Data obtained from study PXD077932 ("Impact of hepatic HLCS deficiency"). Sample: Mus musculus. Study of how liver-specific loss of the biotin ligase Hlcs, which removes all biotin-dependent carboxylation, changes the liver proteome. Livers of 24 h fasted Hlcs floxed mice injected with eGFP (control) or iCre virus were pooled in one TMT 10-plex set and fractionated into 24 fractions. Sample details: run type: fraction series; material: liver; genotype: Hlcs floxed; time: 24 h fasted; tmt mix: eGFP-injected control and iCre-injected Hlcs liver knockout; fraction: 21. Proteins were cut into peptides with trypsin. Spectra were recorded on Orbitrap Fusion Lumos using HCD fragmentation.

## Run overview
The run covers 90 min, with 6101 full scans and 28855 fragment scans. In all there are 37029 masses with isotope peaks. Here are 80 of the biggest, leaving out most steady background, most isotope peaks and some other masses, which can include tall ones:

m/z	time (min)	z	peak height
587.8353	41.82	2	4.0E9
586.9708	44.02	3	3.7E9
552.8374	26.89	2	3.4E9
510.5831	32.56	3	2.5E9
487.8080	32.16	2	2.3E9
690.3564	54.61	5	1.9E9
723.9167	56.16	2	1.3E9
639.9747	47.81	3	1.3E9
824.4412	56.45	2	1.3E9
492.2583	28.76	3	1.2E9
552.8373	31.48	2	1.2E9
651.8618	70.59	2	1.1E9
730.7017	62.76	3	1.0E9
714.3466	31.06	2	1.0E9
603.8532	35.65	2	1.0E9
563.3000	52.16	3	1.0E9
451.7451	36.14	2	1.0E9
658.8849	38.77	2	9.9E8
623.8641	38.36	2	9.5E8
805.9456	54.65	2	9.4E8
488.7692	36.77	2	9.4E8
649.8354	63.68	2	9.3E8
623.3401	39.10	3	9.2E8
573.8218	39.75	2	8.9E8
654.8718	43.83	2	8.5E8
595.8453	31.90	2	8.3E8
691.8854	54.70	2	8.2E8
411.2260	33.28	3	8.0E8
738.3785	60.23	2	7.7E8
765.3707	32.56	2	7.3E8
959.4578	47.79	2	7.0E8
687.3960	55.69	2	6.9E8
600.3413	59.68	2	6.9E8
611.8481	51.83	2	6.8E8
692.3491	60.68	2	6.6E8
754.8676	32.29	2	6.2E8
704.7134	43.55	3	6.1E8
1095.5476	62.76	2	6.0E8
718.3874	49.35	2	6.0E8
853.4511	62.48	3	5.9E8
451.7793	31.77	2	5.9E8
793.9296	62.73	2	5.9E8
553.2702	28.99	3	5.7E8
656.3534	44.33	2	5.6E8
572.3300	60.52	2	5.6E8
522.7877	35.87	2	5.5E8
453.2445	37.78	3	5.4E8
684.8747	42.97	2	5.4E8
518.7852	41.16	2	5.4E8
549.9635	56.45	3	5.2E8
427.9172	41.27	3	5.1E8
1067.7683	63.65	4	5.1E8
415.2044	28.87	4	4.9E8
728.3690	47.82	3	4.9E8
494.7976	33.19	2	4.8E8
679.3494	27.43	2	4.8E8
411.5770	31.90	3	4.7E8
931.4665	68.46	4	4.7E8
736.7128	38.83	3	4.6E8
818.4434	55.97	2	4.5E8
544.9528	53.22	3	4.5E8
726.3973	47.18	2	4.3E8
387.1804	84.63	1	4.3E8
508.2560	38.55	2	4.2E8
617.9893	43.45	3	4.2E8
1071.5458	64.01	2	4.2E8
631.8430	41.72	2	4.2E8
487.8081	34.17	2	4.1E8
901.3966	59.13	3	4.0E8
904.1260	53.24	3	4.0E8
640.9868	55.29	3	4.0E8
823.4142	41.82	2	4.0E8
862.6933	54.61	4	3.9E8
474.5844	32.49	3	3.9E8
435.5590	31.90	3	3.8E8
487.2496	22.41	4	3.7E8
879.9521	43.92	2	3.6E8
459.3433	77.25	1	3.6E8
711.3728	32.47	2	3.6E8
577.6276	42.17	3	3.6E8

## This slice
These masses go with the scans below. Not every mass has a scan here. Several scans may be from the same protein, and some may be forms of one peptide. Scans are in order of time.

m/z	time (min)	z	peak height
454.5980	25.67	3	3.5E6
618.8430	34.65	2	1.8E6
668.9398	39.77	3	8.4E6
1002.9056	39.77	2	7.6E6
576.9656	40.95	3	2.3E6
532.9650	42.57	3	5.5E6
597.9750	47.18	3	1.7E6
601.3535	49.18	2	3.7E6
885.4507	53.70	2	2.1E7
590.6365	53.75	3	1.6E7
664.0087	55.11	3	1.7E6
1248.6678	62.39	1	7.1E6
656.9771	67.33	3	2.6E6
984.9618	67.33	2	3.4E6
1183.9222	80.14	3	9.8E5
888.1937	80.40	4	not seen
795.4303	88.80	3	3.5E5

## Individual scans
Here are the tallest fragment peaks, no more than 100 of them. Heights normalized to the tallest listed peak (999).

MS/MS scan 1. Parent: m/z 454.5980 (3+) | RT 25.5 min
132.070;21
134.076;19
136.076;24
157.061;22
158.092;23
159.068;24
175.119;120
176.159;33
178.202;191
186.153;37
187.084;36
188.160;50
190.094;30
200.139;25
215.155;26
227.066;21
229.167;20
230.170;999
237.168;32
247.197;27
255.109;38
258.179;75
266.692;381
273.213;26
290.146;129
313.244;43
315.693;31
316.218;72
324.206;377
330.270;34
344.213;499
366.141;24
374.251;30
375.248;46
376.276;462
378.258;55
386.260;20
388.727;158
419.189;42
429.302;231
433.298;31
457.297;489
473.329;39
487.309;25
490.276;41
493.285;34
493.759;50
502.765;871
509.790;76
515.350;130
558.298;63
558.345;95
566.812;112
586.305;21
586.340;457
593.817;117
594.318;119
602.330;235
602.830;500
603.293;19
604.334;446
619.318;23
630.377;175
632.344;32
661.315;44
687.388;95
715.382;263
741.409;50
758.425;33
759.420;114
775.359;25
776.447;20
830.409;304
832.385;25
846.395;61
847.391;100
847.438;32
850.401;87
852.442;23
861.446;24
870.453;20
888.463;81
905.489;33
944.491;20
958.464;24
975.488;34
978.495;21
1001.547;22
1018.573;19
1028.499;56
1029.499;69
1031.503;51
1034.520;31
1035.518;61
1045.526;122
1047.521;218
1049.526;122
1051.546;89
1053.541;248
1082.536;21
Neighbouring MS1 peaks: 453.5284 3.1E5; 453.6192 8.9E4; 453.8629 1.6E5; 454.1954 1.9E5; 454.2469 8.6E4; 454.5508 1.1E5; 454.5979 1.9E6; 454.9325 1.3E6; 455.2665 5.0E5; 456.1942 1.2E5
Peak identities:
  376.28 y1
  266.69 y2 2+
  324.21 y3 2+
  776.45 y4
  388.73 y4 2+
  905.49 y5
  1018.57 y6
  509.79 y6 2+
  344.21 b1
  457.30 b2
  586.34 b3
  715.38 b4
  830.41 b5
  493.76 b6 2+
  515.35 y2-NH3
  258.18 y2-NH3 2+
  630.38 y3-NH3
  315.69 y3-NH3 2+
  759.42 y4-NH3
  888.46 y5-NH3
  1001.55 y6-NH3
  316.22 a1
  429.30 a2
  558.35 a3
  687.39 a4
  230.17 cleaved tag
Assignment: (tmt)-NIEEDRK(tmt)
ID confidence: very high, 99%
Lower-ranked matches: none
Source protein: Cullin-1 (Cul1, Q9WTX6)

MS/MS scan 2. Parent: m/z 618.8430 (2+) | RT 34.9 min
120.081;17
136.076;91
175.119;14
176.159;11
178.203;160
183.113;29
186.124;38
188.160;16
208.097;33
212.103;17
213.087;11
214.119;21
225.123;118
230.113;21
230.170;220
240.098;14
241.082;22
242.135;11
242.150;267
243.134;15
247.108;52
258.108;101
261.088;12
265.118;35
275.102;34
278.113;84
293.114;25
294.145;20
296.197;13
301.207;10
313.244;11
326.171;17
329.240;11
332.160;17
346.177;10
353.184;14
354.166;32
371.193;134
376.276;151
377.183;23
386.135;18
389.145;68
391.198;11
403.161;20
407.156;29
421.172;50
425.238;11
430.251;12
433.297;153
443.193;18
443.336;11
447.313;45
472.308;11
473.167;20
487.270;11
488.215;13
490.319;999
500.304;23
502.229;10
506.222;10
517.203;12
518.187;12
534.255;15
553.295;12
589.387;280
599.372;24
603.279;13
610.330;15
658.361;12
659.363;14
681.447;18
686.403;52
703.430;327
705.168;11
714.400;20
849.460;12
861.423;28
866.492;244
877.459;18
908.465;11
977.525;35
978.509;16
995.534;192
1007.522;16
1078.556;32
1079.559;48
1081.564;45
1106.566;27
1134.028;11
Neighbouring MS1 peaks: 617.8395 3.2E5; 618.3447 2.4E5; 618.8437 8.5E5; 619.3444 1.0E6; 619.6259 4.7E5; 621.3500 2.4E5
Peak identities:
  376.28 y1
  433.30 y2
  490.32 y3
  589.39 y4
  703.43 y5
  866.49 y6
  995.53 y7
  242.15 b2
  371.19 b3
  534.26 b4
  472.31 y3-H2O
  686.40 y5-NH3
  849.46 y6-NH3
  425.24 y6-NH3 2+
  977.53 y7-H2O
  978.51 y7-NH3
  1106.57 y8-NH3
  553.30 y8-H2O 2+
  225.12 b2-NH3
  353.18 b3-H2O
  354.17 b3-NH3
  610.33 prec-NH3 2+
  186.12 int(NV-CO)
  214.12 int(NV)
  230.11 int(QE-CO)
  240.10 int(QE-H2O)
  258.11 int(QE)
  265.12 int(EY-CO)
  275.10 int(EY-H2O)
  278.11 int(YN)
  293.11 int(EY)
  377.18 int(YNV)
  389.15 int(EYN-H2O)
  403.16 int(QEY-H2O)
  407.16 int(EYN)
  421.17 int(QEY)
  506.22 int(EYNV)
  136.08 Y immonium
  230.17 cleaved tag
Assignment: LQEYNVGGK(tmt)
ID confidence: very high, 99%
Lower-ranked matches: none
Source protein: Large proline-rich protein BAG6 (Bag6, Q9Z1R2)

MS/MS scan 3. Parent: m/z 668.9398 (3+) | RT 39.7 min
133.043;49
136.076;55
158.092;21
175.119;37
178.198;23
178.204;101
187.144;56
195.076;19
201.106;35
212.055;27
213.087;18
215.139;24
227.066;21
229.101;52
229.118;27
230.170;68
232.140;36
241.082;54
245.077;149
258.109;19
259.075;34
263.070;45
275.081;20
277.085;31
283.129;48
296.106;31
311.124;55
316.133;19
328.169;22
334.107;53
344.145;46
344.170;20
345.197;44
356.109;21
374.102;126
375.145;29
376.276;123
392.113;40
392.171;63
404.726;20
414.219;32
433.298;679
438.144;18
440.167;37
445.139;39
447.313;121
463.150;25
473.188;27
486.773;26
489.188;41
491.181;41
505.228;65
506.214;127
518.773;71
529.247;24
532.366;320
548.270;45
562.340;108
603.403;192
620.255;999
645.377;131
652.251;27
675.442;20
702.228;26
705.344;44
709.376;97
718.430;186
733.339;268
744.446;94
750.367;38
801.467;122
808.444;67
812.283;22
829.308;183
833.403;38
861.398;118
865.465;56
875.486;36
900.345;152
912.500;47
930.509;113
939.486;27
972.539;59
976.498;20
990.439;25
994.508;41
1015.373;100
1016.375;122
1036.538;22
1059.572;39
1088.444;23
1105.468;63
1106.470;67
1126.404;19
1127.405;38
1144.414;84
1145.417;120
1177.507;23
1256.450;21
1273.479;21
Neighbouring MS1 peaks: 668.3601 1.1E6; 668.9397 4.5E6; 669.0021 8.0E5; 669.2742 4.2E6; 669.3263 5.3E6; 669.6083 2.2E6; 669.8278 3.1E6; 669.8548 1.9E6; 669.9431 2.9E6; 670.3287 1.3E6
Peak identities:
  175.12 y1
  232.14 y2
  392.17 y3
  506.21 y4
  829.31 y6
  900.35 y7
  1015.37 y8
  1144.41 y9
  345.20 b1
  505.23 b2
  620.26 b3
  733.34 b4
  861.40 b5
  990.44 b6
  1105.47 b7
  158.09 y1-NH3
  375.15 y3-NH3
  489.19 y4-NH3
  652.25 y5-NH3
  812.28 y6-NH3
  1126.40 y9-H2O
  1088.44 b7-NH3
  705.34 a4
  833.40 a5
  438.14 int(C(cam)YN)
  133.04 C(cam) immonium
  136.08 Y immonium
  230.17 cleaved tag
  1016.38 y8 M+1
  1106.47 b7 M+1
Assignment: (tmt)-DC(cam)DLQEDAC(cam)YNC(cam)GR
ID confidence: very high, 99%
Lower-ranked matches: none
Source protein: Isoform 2 of CCHC-type zinc finger nucleic acid binding protein (Cnbp, P53996-2) (or a close relative)

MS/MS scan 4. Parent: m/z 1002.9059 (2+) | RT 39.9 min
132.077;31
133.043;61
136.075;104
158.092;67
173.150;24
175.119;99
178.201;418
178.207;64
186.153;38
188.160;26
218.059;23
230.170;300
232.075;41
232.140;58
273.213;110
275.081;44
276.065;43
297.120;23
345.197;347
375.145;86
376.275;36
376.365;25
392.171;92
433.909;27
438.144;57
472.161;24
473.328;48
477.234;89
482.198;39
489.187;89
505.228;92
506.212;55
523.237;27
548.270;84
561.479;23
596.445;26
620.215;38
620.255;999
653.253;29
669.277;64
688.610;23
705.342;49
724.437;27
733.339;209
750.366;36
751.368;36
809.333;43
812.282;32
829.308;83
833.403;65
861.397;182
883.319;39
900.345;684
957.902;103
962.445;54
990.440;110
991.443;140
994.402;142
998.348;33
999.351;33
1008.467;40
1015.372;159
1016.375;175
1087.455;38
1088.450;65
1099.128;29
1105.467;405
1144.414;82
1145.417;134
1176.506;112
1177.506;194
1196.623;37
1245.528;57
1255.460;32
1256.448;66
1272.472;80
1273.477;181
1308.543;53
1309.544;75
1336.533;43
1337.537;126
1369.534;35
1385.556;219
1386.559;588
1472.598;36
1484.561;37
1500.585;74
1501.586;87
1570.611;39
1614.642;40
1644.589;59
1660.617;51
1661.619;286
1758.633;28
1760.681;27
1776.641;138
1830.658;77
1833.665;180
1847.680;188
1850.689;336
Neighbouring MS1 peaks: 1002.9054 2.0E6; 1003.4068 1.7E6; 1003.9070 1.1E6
The same neutral mass as scan 3, in a different charge state and at about the same time. Shared peaks include scan 3's y1, y2, y3, y4, y6, y7, y8 and y9.
Peak identities:
  175.12 y1
  232.14 y2
  392.17 y3
  506.21 y4
  669.28 y5
  829.31 y6
  900.35 y7
  1015.37 y8
  1144.41 y9
  1272.47 y10
  1385.56 y11
  1500.59 y12
  1660.62 y13
  345.20 b1
  505.23 b2
  620.26 b3
  733.34 b4
  861.40 b5
  990.44 b6
  1105.47 b7
  1176.51 b8
  1336.53 b9
  158.09 y1-NH3
  375.15 y3-NH3
  489.19 y4-NH3
  812.28 y6-NH3
  883.32 y7-NH3
  998.35 y8-NH3
  1087.46 b7-H2O
  477.23 a2
  705.34 a4
  833.40 a5
  962.45 a6
  1308.54 a9
  994.40 prec-NH3 2+
  218.06 int(C(cam)G)
  232.08 int(AC(cam))
  275.08 int(NC(cam))
  276.07 int(C(cam)D)
  438.14 int(C(cam)YN)
  133.04 C(cam) immonium
  136.08 Y immonium
  230.17 cleaved tag
  999.35 y8-NH3 M+1
  1016.38 y8 M+1
  1309.54 a9 M+1
  1501.59 y12 M+1
Assignment: (tmt)-DC(cam)DLQEDAC(cam)YNC(cam)GR
ID confidence: very high, 99%
Lower-ranked matches: none
Source protein: Isoform 2 of CCHC-type zinc finger nucleic acid binding protein (Cnbp, P53996-2) (or a close relative)

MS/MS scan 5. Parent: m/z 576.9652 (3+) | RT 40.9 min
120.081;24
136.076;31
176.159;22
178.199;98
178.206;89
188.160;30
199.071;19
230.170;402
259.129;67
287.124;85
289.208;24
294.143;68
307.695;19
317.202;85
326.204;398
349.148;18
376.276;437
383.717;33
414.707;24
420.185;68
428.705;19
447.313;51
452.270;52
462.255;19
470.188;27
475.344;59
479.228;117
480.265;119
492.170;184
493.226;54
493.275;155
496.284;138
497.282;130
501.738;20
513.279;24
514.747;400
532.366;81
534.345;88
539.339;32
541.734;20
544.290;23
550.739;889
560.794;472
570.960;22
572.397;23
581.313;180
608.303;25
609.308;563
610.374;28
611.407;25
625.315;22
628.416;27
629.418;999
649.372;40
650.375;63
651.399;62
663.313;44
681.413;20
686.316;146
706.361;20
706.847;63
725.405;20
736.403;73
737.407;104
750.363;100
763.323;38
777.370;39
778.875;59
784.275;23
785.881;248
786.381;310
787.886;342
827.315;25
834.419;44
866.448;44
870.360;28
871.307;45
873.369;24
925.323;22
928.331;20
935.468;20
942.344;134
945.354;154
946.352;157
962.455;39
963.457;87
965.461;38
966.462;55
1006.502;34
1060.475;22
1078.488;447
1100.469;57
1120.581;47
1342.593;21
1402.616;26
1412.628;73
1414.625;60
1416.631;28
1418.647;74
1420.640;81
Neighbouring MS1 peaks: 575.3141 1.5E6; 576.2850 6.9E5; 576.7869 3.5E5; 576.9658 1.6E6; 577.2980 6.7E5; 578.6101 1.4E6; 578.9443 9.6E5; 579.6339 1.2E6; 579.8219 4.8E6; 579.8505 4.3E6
Peak identities:
  376.28 y1
  475.34 y2
  532.37 y3
  629.42 y4
  383.72 y5 2+
  1120.58 y8
  560.79 y8 2+
  625.32 y9 2+
  706.85 y10 2+
  317.20 b1
  480.27 b2
  609.31 b3
  706.36 b4
  834.42 b5
  963.46 b6
  1100.47 b7
  611.41 y4-H2O
  1006.50 y7-NH3
  462.26 b2-H2O
  289.21 a1
  452.27 a2
  581.31 a3
  935.47 a6
  570.96 prec-H2O 3+
  492.17 int(PQED(na))
  136.08 Y immonium
  230.17 cleaved tag
Assignment: (tmt)-SYEPQEDPGVK(tmt) + a sodium ion in place of a proton (+21.982 Da) (site open)
ID confidence: high, 90%
Lower-ranked matches: none
Source protein: Transaldolase (Taldo1, Q93092)

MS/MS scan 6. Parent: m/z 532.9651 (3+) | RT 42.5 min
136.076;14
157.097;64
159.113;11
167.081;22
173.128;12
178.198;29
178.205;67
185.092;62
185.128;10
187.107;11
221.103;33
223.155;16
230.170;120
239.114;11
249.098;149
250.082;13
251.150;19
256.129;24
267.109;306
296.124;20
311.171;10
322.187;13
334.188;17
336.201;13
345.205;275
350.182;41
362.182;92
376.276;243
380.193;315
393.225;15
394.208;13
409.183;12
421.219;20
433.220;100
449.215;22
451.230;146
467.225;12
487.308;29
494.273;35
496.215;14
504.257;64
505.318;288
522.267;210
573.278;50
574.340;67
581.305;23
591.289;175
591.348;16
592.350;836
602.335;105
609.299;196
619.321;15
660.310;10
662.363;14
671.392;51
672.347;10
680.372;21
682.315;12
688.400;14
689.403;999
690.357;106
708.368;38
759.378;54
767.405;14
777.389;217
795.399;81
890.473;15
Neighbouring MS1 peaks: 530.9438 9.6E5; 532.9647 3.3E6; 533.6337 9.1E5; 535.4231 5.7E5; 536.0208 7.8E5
Peak identities:
  376.28 y1
  505.32 y2
  592.35 y3
  689.40 y4
  345.21 y4 2+
  267.11 b2
  380.19 b3
  451.23 b4
  522.27 b5
  609.30 b6
  708.37 b7
  795.40 b8
  487.31 y2-H2O
  574.34 y3-H2O
  671.39 y4-H2O
  336.20 y4-H2O 2+
  249.10 b2-H2O
  362.18 b3-H2O
  433.22 b4-H2O
  504.26 b5-H2O
  591.29 b6-H2O
  690.36 b7-H2O
  777.39 b8-H2O
  890.47 b9-H2O
  239.11 a2
  494.27 a5
  581.31 a6
  680.37 a7
  767.41 a8
  157.10 int(PS-CO)
  159.11 int(SV-CO)
  167.08 int(PS-H2O)
  185.09 int(PS)
  185.13 int(IA)
  187.11 int(SV)
  223.16 int(HI-CO)
  251.15 int(HI)
  322.19 int(HIA)
  393.23 int(HIAA)
  230.17 cleaved tag
Assignment: EHIAASVSIPSEK(tmt)
ID confidence: very high, 99%
Lower-ranked matches: none
Source protein: Large proline-rich protein BAG6 (Bag6, Q9Z1R2)

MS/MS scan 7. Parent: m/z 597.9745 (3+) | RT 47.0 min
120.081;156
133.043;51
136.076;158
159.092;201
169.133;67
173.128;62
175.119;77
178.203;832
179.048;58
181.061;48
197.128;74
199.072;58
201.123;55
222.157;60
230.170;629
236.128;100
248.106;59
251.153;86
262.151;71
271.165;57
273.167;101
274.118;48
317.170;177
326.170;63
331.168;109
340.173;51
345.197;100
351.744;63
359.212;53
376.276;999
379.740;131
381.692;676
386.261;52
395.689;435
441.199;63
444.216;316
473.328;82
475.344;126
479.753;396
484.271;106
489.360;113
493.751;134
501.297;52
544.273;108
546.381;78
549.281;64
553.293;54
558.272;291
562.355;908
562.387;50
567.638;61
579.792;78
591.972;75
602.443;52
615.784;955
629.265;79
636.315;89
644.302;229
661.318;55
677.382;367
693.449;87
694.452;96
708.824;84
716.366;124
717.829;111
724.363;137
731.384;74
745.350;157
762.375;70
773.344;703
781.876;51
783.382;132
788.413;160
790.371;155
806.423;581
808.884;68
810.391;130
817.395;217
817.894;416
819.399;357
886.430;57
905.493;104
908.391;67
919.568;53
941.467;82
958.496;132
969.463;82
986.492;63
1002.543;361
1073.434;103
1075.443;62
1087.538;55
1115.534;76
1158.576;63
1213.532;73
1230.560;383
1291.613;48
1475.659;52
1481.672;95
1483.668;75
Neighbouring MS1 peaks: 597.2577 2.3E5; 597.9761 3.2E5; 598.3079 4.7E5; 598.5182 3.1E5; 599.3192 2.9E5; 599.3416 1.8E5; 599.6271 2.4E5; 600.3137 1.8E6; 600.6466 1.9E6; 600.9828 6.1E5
Peak identities:
  376.28 y1
  562.36 y2
  677.38 y3
  806.42 y4
  905.49 y5
  1002.54 y6
  1291.61 y8
  724.36 y9 2+
  345.20 b1
  501.30 b2
  251.15 b2 2+
  331.17 b3 2+
  790.37 b4
  395.69 b4 2+
  444.22 b5 2+
  986.49 b6
  493.75 b6 2+
  1115.53 b7
  558.27 b7 2+
  1230.56 b8
  615.78 b8 2+
  708.82 b9 2+
  273.17 y2-NH3 2+
  788.41 y4-H2O
  484.27 b2-NH3
  644.30 b3-NH3
  773.34 b4-NH3
  969.46 b6-NH3
  1213.53 b8-NH3
  762.38 a4
  958.50 a6
  1087.54 a7
  591.97 prec-H2O 3+
  169.13 int(PV-CO)
  197.13 int(PV)
  326.17 int(EPV)
  441.20 int(PVED)
  133.04 C(cam) immonium
  159.09 W immonium
  230.17 cleaved tag
Assignment: (tmt)-DRC(cam)EPVEDWK(tmt)
ID confidence: very high, 99%
Lower-ranked matches: none
Source protein: F-box only protein 6 (Fbxo6, Q9QZN4)

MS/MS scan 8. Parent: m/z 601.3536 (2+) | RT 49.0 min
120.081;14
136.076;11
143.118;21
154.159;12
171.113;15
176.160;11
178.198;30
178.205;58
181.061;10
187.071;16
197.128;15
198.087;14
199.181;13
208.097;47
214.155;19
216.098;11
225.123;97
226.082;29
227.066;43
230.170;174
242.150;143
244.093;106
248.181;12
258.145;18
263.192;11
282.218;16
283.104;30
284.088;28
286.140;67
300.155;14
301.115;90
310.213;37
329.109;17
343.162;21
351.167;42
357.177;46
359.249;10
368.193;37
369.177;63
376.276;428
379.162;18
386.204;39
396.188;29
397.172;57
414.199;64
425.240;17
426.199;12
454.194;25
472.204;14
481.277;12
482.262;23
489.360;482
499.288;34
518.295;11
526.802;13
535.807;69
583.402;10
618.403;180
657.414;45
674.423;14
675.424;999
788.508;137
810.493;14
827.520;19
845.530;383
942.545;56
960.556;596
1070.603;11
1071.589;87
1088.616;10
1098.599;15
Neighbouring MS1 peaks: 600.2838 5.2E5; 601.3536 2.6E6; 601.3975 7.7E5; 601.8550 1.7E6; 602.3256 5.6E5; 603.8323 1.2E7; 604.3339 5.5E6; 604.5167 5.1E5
Peak identities:
  376.28 y1
  489.36 y2
  618.40 y3
  675.42 y4
  788.51 y5
  845.53 y6
  960.56 y7
  1088.62 y8
  242.15 b2
  357.18 b3
  414.20 b4
  359.25 y1-NH3
  657.41 y4-H2O
  827.52 y6-H2O
  942.55 y7-H2O
  1070.60 y8-H2O
  1071.59 y8-NH3
  535.81 y8-H2O 2+
  225.12 b2-NH3
  396.19 b4-H2O
  397.17 b4-NH3
  214.16 a2
  386.20 a4
  143.12 int(GL-CO)
  171.11 int(GL)
  187.07 int(GE)
  216.10 int(QD-CO)
  244.09 int(QD)
  286.14 int(DGL)
  300.16 int(LGE)
  301.12 int(QDG)
  343.16 int(DGLG)
  230.17 cleaved tag
Assignment: IQDGLGELK(tmt)
ID confidence: very high, 99%
Lower-ranked matches: none
Source protein: Cullin-1 (Cul1, Q9WTX6)

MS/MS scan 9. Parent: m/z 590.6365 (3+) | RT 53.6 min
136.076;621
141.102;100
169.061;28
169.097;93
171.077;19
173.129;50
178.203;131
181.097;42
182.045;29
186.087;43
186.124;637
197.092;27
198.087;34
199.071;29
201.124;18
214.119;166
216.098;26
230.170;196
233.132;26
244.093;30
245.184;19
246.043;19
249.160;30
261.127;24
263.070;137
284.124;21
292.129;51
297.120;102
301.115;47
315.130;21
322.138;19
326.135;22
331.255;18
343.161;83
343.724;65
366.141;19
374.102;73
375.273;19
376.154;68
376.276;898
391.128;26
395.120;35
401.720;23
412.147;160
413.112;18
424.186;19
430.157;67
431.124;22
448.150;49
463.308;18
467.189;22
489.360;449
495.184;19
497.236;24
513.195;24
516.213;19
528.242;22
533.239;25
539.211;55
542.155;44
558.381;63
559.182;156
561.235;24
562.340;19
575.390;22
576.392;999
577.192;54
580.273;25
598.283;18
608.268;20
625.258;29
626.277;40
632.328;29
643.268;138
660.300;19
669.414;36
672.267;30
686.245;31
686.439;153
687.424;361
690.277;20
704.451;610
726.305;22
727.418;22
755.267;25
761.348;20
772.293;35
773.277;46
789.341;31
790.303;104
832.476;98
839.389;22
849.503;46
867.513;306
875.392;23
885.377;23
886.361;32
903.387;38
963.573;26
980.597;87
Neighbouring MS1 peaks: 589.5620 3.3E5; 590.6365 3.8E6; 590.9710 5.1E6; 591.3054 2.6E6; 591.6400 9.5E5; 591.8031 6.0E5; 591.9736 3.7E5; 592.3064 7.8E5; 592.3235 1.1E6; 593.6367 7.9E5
Peak identities:
  376.28 y1
  489.36 y2
  245.18 y2 2+
  576.39 y3
  704.45 y4
  867.51 y5
  980.60 y6
  214.12 b2
  343.16 b3
  528.24 b5
  643.27 b6
  790.30 b7
  903.39 b8
  558.38 y3-H2O
  686.44 y4-H2O
  687.42 y4-NH3
  343.72 y4-H2O 2+
  849.50 y5-H2O
  963.57 y6-NH3
  197.09 b2-NH3
  326.14 b3-NH3
  625.26 b6-H2O
  726.31 b7-CH4SO
  772.29 b7-H2O
  773.28 b7-NH3
  839.39 b8-CH4SO
  885.38 b8-H2O
  886.36 b8-NH3
  186.12 a2
  875.39 a8
  173.13 int(SL-CO)
  186.09 int(GQ)
  198.09 int(QS-H2O)
  201.12 int(SL)
  216.10 int(QS)
  233.13 int(M(ox)L-CO)
  244.09 int(QD)
  261.13 int(M(ox)L)
  263.07 int(DM(ox))
  292.13 int(YQ)
  297.12 int(EGQ-H2O)
  301.12 int(GQD)
  315.13 int(EGQ)
  376.15 int(DM(ox)L)
  391.13 int(QDM(ox))
  430.16 int(EGQD)
  448.15 int(GQDM(ox))
  136.08 Y immonium
  230.17 cleaved tag
Assignment: NVEGQDM(ox)LYQSLK(tmt)
ID confidence: very high, 99%
Lower-ranked matches: none
Source protein: AP-1 complex subunit beta-1 (Ap1b1, O35643) (or a close relative)

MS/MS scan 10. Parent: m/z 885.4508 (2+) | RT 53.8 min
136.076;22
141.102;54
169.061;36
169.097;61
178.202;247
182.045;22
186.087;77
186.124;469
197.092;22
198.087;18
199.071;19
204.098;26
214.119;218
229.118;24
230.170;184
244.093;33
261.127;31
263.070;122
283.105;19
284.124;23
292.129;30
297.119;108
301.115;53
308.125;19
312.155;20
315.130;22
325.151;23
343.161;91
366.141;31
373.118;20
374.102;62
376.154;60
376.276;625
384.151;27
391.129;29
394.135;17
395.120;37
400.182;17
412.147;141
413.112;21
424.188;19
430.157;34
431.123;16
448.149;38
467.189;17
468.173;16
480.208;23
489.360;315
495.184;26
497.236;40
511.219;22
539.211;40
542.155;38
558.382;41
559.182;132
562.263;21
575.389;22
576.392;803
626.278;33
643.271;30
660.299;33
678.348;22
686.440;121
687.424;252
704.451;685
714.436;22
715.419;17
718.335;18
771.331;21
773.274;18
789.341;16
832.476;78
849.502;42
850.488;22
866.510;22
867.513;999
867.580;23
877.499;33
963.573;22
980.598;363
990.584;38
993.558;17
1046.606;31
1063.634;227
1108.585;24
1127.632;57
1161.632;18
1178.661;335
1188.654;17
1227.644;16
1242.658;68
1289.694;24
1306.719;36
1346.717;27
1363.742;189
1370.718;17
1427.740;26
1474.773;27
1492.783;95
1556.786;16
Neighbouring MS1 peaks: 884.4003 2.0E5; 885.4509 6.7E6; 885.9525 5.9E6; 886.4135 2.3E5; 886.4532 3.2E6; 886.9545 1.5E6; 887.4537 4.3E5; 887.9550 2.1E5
Same neutral mass as scan 9, in a different charge state and at about the same time. Shared peaks include scan 9's b3, b6, y1, y2, y3, y4, y5 and y6.
Peak identities:
  376.28 y1
  489.36 y2
  576.39 y3
  704.45 y4
  867.51 y5
  980.60 y6
  1127.63 y7
  1242.66 y8
  1370.72 y9
  1427.74 y10
  1556.79 y11
  214.12 b2
  343.16 b3
  400.18 b4
  643.27 b6
  558.38 y3-H2O
  686.44 y4-H2O
  687.42 y4-NH3
  849.50 y5-H2O
  850.49 y5-NH3
  963.57 y6-NH3
  1063.63 y7-CH4SO
  1178.66 y8-CH4SO
  1306.72 y9-CH4SO
  1363.74 y10-CH4SO
  1492.78 y11-CH4SO
  197.09 b2-NH3
  325.15 b3-H2O
  511.22 b5-NH3
  773.27 b7-NH3
  186.12 a2
  186.09 int(GQ)
  229.12 int(VE)
  244.09 int(QD)
  261.13 int(M(ox)L)
  263.07 int(DM(ox))
  292.13 int(YQ)
  297.12 int(EGQ-H2O)
  301.12 int(GQD)
  315.13 int(EGQ)
  376.15 int(DM(ox)L)
  391.13 int(QDM(ox))
  424.19 int(M(ox)LY)
  430.16 int(EGQD)
  448.15 int(GQDM(ox))
  136.08 Y immonium
  230.17 cleaved tag
Assignment: NVEGQDM(ox)LYQSLK(tmt)
ID confidence: very high, 99%
Lower-ranked matches: none
Source protein: AP-1 complex subunit beta-1 (Ap1b1, O35643) (or a close relative)

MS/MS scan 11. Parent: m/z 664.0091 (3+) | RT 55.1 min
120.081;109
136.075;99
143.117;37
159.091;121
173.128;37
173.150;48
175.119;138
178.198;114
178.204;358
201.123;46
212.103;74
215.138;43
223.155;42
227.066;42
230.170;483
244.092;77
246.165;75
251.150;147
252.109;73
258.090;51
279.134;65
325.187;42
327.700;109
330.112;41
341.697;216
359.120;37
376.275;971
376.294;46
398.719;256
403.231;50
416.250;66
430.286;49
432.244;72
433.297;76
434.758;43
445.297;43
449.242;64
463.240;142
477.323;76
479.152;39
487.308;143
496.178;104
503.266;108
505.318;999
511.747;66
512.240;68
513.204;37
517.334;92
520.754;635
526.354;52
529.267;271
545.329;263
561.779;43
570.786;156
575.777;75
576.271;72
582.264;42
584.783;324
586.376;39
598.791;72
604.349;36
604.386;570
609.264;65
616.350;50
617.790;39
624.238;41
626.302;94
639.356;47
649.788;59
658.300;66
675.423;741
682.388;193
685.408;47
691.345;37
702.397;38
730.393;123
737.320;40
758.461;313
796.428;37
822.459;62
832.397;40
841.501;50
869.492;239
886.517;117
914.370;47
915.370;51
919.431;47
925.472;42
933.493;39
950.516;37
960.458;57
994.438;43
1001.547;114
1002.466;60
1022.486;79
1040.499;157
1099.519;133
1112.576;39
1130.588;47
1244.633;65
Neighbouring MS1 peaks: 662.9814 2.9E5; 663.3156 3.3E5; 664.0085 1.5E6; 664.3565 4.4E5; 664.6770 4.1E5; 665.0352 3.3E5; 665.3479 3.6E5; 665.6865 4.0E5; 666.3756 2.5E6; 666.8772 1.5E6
Peak identities:
  376.28 y1
  505.32 y2
  604.39 y3
  675.42 y4
  822.46 y5
  950.52 y6
  432.24 b1
  545.33 b2
  682.39 b3
  341.70 b3 2+
  796.43 b4
  398.72 b4 2+
  925.47 b5
  463.24 b5 2+
  1040.50 b6
  520.75 b6 2+
  584.78 b7 2+
  658.30 b8 2+
  487.31 y2-H2O
  586.38 y3-H2O
  758.46 y5-CH4SO
  886.52 y6-CH4SO
  933.49 y6-NH3
  1001.55 y7-CH4SO
  1130.59 y8-CH4SO
  1244.63 y9-CH4SO
  1022.49 b6-H2O
  511.75 b6-H2O 2+
  512.24 b6-NH3 2+
  575.78 b7-H2O 2+
  576.27 b7-NH3 2+
  649.79 b8-NH3 2+
  517.33 a2
  223.16 int(LH-CO)
  244.09 int(NE)
  251.15 int(LH)
  252.11 int(HN)
  359.12 int(NED)
  496.18 int(HNED)
  159.09 W immonium
  230.17 cleaved tag
Assignment: (tmt)-W(ox)LHNEDQM(ox)AVEK(tmt)
ID confidence: moderate, 70%
Lower-ranked matches: none
Source protein: Transaldolase (Taldo1, Q93092), if the peptide is right

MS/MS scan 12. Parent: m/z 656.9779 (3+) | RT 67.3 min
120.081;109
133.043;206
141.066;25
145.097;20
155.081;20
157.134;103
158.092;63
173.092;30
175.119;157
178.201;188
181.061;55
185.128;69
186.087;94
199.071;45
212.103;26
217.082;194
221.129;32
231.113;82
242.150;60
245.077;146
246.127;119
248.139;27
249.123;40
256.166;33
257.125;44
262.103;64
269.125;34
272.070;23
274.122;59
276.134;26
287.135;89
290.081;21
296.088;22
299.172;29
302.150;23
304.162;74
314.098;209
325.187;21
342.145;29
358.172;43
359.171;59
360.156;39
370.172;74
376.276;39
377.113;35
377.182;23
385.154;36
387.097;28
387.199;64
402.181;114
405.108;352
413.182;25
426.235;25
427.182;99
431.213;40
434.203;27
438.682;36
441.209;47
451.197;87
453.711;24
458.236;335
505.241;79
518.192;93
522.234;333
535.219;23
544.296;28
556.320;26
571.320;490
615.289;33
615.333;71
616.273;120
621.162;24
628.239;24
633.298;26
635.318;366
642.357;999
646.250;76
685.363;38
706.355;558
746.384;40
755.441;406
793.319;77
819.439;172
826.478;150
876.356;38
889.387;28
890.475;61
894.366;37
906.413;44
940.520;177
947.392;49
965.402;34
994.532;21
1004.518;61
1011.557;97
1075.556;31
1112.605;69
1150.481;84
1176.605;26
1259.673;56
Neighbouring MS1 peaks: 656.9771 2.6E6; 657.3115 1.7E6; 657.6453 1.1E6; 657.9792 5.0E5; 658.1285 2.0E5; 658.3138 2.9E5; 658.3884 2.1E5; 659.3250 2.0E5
Peak identities:
  175.12 y1
  304.16 y2
  451.20 y3
  522.23 y4
  635.32 y5
  706.36 y6
  819.44 y7
  890.48 y8
  1004.52 y9
  1075.56 y10
  1176.61 y11
  245.08 b2
  405.11 b3
  518.19 b4
  646.25 b5
  793.32 b6
  894.37 b7
  965.40 b8
  1150.48 b10
  158.09 y1-NH3
  287.14 y2-NH3
  387.20 y3-CH4SO
  458.24 y4-CH4SO
  571.32 y5-CH4SO
  642.36 y6-CH4SO
  755.44 y7-CH4SO
  826.48 y8-CH4SO
  940.52 y9-CH4SO
  1011.56 y10-CH4SO
  1112.61 y11-CH4SO
  1259.67 y12-CH4SO
  387.10 b3-H2O
  628.24 b5-H2O
  876.36 b7-H2O
  947.39 b8-H2O
  217.08 a2
  377.11 a3
  256.17 int(ALA)
  257.13 int(ANA)
  299.17 int(NAL)
  358.17 int(TANA)
  359.17 int(QFT-H2O)
  377.18 int(QFT)
  402.18 int(C(cam)LQ)
  434.20 int(FTAN)
  120.08 F immonium
  133.04 C(cam) immonium
Assignment: DEC(cam)LQFTANALALAM(ox)ER
ID confidence: very high, 99%
Lower-ranked matches: none
Source protein: Proteasome subunit beta type-6 (Psmb6, Q60692)

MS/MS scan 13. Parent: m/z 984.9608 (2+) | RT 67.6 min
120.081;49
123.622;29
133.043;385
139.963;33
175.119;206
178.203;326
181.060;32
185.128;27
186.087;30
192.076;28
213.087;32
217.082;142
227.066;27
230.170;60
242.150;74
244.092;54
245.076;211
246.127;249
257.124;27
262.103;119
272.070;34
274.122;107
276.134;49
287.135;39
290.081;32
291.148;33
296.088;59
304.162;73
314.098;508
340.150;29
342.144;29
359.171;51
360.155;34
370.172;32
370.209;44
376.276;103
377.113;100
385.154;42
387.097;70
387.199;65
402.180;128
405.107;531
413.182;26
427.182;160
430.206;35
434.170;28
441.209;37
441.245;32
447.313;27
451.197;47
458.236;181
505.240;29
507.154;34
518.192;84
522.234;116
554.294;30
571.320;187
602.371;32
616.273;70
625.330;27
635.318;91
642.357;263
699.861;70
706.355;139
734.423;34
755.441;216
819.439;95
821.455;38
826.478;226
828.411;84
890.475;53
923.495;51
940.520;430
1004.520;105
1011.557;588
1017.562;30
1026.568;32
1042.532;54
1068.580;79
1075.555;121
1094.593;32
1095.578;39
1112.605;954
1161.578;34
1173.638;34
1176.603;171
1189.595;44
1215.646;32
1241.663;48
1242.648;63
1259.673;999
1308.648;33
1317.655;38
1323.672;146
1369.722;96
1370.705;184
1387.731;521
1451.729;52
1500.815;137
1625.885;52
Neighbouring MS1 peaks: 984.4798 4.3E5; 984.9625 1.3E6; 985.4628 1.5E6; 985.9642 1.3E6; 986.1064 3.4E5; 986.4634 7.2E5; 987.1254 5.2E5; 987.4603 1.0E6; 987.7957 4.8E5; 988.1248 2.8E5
The same neutral mass as scan 12, at another charge and at about the same time. The peaks in common include that scan's y4, y5, y6, y7, y8, y9, y10 and y11.
Peak identities:
  175.12 y1
  304.16 y2
  451.20 y3
  522.23 y4
  635.32 y5
  706.36 y6
  819.44 y7
  890.48 y8
  1004.52 y9
  1075.56 y10
  1176.60 y11
  1323.67 y12
  1451.73 y13
  245.08 b2
  405.11 b3
  518.19 b4
  287.14 y2-NH3
  387.20 y3-CH4SO
  434.17 y3-NH3
  458.24 y4-CH4SO
  571.32 y5-CH4SO
  642.36 y6-CH4SO
  755.44 y7-CH4SO
  826.48 y8-CH4SO
  940.52 y9-CH4SO
  1011.56 y10-CH4SO
  1112.61 y11-CH4SO
  1259.67 y12-CH4SO
  1387.73 y13-CH4SO
  1500.82 y14-CH4SO
  227.07 b2-H2O
  387.10 b3-H2O
  217.08 a2
  377.11 a3
  257.12 int(ANA)
  370.21 int(ANAL)
  402.18 int(C(cam)LQ)
  120.08 F immonium
  133.04 C(cam) immonium
Assignment: DEC(cam)LQFTANALALAM(ox)ER
ID confidence: very high, 99%
Lower-ranked matches: none
Source protein: Proteasome subunit beta type-6 (Psmb6, Q60692)

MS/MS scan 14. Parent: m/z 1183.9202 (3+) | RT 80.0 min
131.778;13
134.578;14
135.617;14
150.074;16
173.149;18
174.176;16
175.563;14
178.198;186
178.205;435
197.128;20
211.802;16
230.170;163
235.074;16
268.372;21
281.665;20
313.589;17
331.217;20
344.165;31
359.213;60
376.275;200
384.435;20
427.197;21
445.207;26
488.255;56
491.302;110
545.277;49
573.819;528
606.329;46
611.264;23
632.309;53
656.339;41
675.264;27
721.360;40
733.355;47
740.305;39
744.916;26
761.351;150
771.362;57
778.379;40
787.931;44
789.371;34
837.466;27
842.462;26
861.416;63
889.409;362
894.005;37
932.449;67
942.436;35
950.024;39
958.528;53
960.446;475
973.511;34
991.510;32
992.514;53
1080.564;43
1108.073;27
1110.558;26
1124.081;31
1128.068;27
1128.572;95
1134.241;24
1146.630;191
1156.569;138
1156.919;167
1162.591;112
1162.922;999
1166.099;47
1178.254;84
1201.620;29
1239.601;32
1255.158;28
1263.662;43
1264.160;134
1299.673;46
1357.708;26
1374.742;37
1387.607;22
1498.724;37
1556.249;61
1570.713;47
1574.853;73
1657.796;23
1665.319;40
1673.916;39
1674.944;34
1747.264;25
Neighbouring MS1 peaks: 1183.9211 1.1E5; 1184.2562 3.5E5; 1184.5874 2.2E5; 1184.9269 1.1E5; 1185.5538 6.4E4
Peak identities:
  376.28 y1
  491.30 y2
  606.33 y3
  721.36 y4
  1146.63 y8
  573.82 y8 2+
  1374.74 y10
  1574.85 y12
  787.93 y12 2+
  1673.92 y13
  837.47 y13 2+
  894.01 y14 2+
  958.53 y15 2+
  1080.56 y17 2+
  1124.08 y18 2+
  359.21 b1
  488.26 b2
  545.28 b3
  632.31 b4
  761.35 b5
  889.41 b6
  960.45 b7
  1156.57 b9
  973.51 y6-NH3
  1357.71 y10-NH3
  950.02 y15-NH3 2+
  942.44 b7-H2O
  1239.60 b10-CH4SO
  1570.71 b13-CH4SO
  331.22 a1
  733.36 a5
  861.42 a6
  932.45 a7
  1128.57 a9
  1162.59 prec-CH4SO 3+
  1178.25 prec-NH3 3+
  197.13 int(PV)
  235.07 int(M(ox)S)
  344.17 int(PVM(ox))
  675.26 int(PVM(ox)SED)
  230.17 cleaved tag
Assignment: (tmt)-EEGSEQAPVM(ox)SEDELVSIIDGVLRDDDK(tmt)
ID confidence: very high, 99%
Lower-ranked matches: none
Source protein: Multiple coagulation factor deficiency protein 2 homolog (Mcfd2, Q8K5B2)

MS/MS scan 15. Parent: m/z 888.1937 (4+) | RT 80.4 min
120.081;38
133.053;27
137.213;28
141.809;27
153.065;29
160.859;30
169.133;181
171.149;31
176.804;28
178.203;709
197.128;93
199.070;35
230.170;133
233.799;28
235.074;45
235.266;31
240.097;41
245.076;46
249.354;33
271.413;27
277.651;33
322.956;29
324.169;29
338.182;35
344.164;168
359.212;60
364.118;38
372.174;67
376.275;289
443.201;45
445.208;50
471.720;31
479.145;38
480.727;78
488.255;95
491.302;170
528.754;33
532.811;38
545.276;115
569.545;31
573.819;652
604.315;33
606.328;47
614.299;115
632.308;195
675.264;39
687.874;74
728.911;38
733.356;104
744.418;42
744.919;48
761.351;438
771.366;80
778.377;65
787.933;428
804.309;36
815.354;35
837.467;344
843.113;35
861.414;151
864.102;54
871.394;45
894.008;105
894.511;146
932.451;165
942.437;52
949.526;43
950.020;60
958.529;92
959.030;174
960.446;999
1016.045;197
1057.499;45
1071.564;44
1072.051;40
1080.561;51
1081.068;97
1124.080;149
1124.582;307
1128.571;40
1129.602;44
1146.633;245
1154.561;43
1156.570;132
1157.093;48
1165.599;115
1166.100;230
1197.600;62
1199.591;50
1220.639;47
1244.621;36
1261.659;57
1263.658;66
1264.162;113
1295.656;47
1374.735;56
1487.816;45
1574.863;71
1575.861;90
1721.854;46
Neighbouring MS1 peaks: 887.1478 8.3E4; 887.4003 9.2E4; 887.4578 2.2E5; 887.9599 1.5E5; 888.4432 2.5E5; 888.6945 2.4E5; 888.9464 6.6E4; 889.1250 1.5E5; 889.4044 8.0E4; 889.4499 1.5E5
Same neutral mass as scan 14, in a different charge state and at about the same time. Shared peaks include that scan's y10, y12, y12 2+, y13 2+, y14 2+, y15 2+, y17 2+ and y18 2+.
Peak identities:
  376.28 y1
  491.30 y2
  606.33 y3
  1146.63 y8
  573.82 y8 2+
  1261.66 y9
  1374.74 y10
  687.87 y10 2+
  1487.82 y11
  744.42 y11 2+
  1574.86 y12
  787.93 y12 2+
  837.47 y13 2+
  894.01 y14 2+
  958.53 y15 2+
  1016.05 y16 2+
  1080.56 y17 2+
  1124.08 y18 2+
  1197.60 y19 2+
  1295.66 y21 2+
  864.10 y21 3+
  359.21 b1
  488.26 b2
  545.28 b3
  632.31 b4
  761.35 b5
  960.45 b7
  1057.50 b8
  1156.57 b9
  1129.60 y8-NH3
  1244.62 y9-NH3
  949.53 y15-H2O 2+
  950.02 y15-NH3 2+
  1071.56 y17-H2O 2+
  1072.05 y17-NH3 2+
  1165.60 y19-CH4SO 2+
  1263.66 y21-CH4SO 2+
  614.30 b4-H2O
  871.39 b6-H2O
  942.44 b7-H2O
  604.32 a4
  733.36 a5
  932.45 a7
  1128.57 a9
  169.13 int(PV-CO)
  197.13 int(PV)
  235.07 int(M(ox)S)
  245.08 int(ED)
  344.16 int(PVM(ox))
  364.12 int(M(ox)SE)
  479.15 int(M(ox)SED)
  675.26 int(PVM(ox)SED)
  230.17 cleaved tag
  744.92 y11 2+ M+1
  894.51 y14 2+ M+1
  959.03 y15 2+ M+1
  1081.07 y17 2+ M+1
  1124.58 y18 2+ M+1
  1166.10 y19-CH4SO 2+ M+1
  1264.16 y21-CH4SO 2+ M+1
  1575.86 y12 M+1
Assignment: (tmt)-EEGSEQAPVM(ox)SEDELVSIIDGVLRDDDK(tmt)
ID confidence: very high, 99%
Lower-ranked matches: none
Source protein: Multiple coagulation factor deficiency protein 2 homolog (Mcfd2, Q8K5B2)

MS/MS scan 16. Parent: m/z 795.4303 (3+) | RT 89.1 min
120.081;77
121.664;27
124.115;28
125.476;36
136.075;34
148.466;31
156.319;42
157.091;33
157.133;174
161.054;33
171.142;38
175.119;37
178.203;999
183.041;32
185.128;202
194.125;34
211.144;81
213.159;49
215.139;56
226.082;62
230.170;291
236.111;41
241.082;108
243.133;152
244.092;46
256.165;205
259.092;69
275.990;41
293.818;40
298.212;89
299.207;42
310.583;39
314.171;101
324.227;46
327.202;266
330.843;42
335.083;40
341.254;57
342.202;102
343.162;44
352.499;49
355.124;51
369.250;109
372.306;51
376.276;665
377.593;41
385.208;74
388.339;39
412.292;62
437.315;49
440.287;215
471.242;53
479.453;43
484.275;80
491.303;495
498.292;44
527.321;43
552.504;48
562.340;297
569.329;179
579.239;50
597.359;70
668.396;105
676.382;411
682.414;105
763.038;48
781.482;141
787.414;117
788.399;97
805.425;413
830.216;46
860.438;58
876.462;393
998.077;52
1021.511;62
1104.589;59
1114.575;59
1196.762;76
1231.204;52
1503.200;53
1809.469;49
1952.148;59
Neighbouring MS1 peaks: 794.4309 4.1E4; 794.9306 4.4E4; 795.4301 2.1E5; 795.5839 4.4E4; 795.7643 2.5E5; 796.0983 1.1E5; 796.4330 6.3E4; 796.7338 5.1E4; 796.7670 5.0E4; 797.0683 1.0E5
Peak identities: -
Assignment: none found

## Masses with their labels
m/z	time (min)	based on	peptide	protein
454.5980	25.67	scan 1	(tmt)-NIEEDRK(tmt)	Cul1
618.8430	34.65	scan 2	LQEYNVGGK(tmt)	Bag6
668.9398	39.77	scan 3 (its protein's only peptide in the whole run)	(tmt)-DC(cam)DLQEDAC(cam)YNC(cam)GR	Cnbp (or a close relative) (rests on one peptide)
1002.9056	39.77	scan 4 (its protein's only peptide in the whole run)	(tmt)-DC(cam)DLQEDAC(cam)YNC(cam)GR	Cnbp (or a close relative) (rests on one peptide)
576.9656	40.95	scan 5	(tmt)-SYEPQEDPGVK(tmt) plus a sodium ion in place of a proton (+21.982 Da), site not determined	Taldo1
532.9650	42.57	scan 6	EHIAASVSIPSEK(tmt)	Bag6
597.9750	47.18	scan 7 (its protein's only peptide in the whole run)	(tmt)-DRC(cam)EPVEDWK(tmt)	Fbxo6 (rests on one peptide)
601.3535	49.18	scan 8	IQDGLGELK(tmt)	Cul1
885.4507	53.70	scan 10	NVEGQDM(ox)LYQSLK(tmt)	Ap1b1 (or a close relative)
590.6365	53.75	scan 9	NVEGQDM(ox)LYQSLK(tmt)	Ap1b1 (or a close relative)
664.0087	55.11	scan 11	(tmt)-W(ox)LHNEDQM(ox)AVEK(tmt) (uncertain)	Taldo1, if the peptide is right
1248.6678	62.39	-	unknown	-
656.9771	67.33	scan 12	DEC(cam)LQFTANALALAM(ox)ER	Psmb6
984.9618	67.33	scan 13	DEC(cam)LQFTANALALAM(ox)ER	Psmb6
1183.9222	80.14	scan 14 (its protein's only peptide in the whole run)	(tmt)-EEGSEQAPVM(ox)SEDELVSIIDGVLRDDDK(tmt)	Mcfd2 (rests on one peptide)
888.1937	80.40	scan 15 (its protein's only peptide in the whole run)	(tmt)-EEGSEQAPVM(ox)SEDELVSIIDGVLRDDDK(tmt)	Mcfd2 (rests on one peptide)
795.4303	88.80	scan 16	unknown	-

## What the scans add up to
- Scans 1 and 8: 2 peptides of Cullin-1 (Cul1, Q9WTX6). These scans cover residues 329-337 and 702-708 of its 776 residues.
- Scans 2 and 6: 2 peptides of Large proline-rich protein BAG6 (Bag6, Q9Z1R2). These scans cover residues 44-56 and 72-80 of its 1154 residues.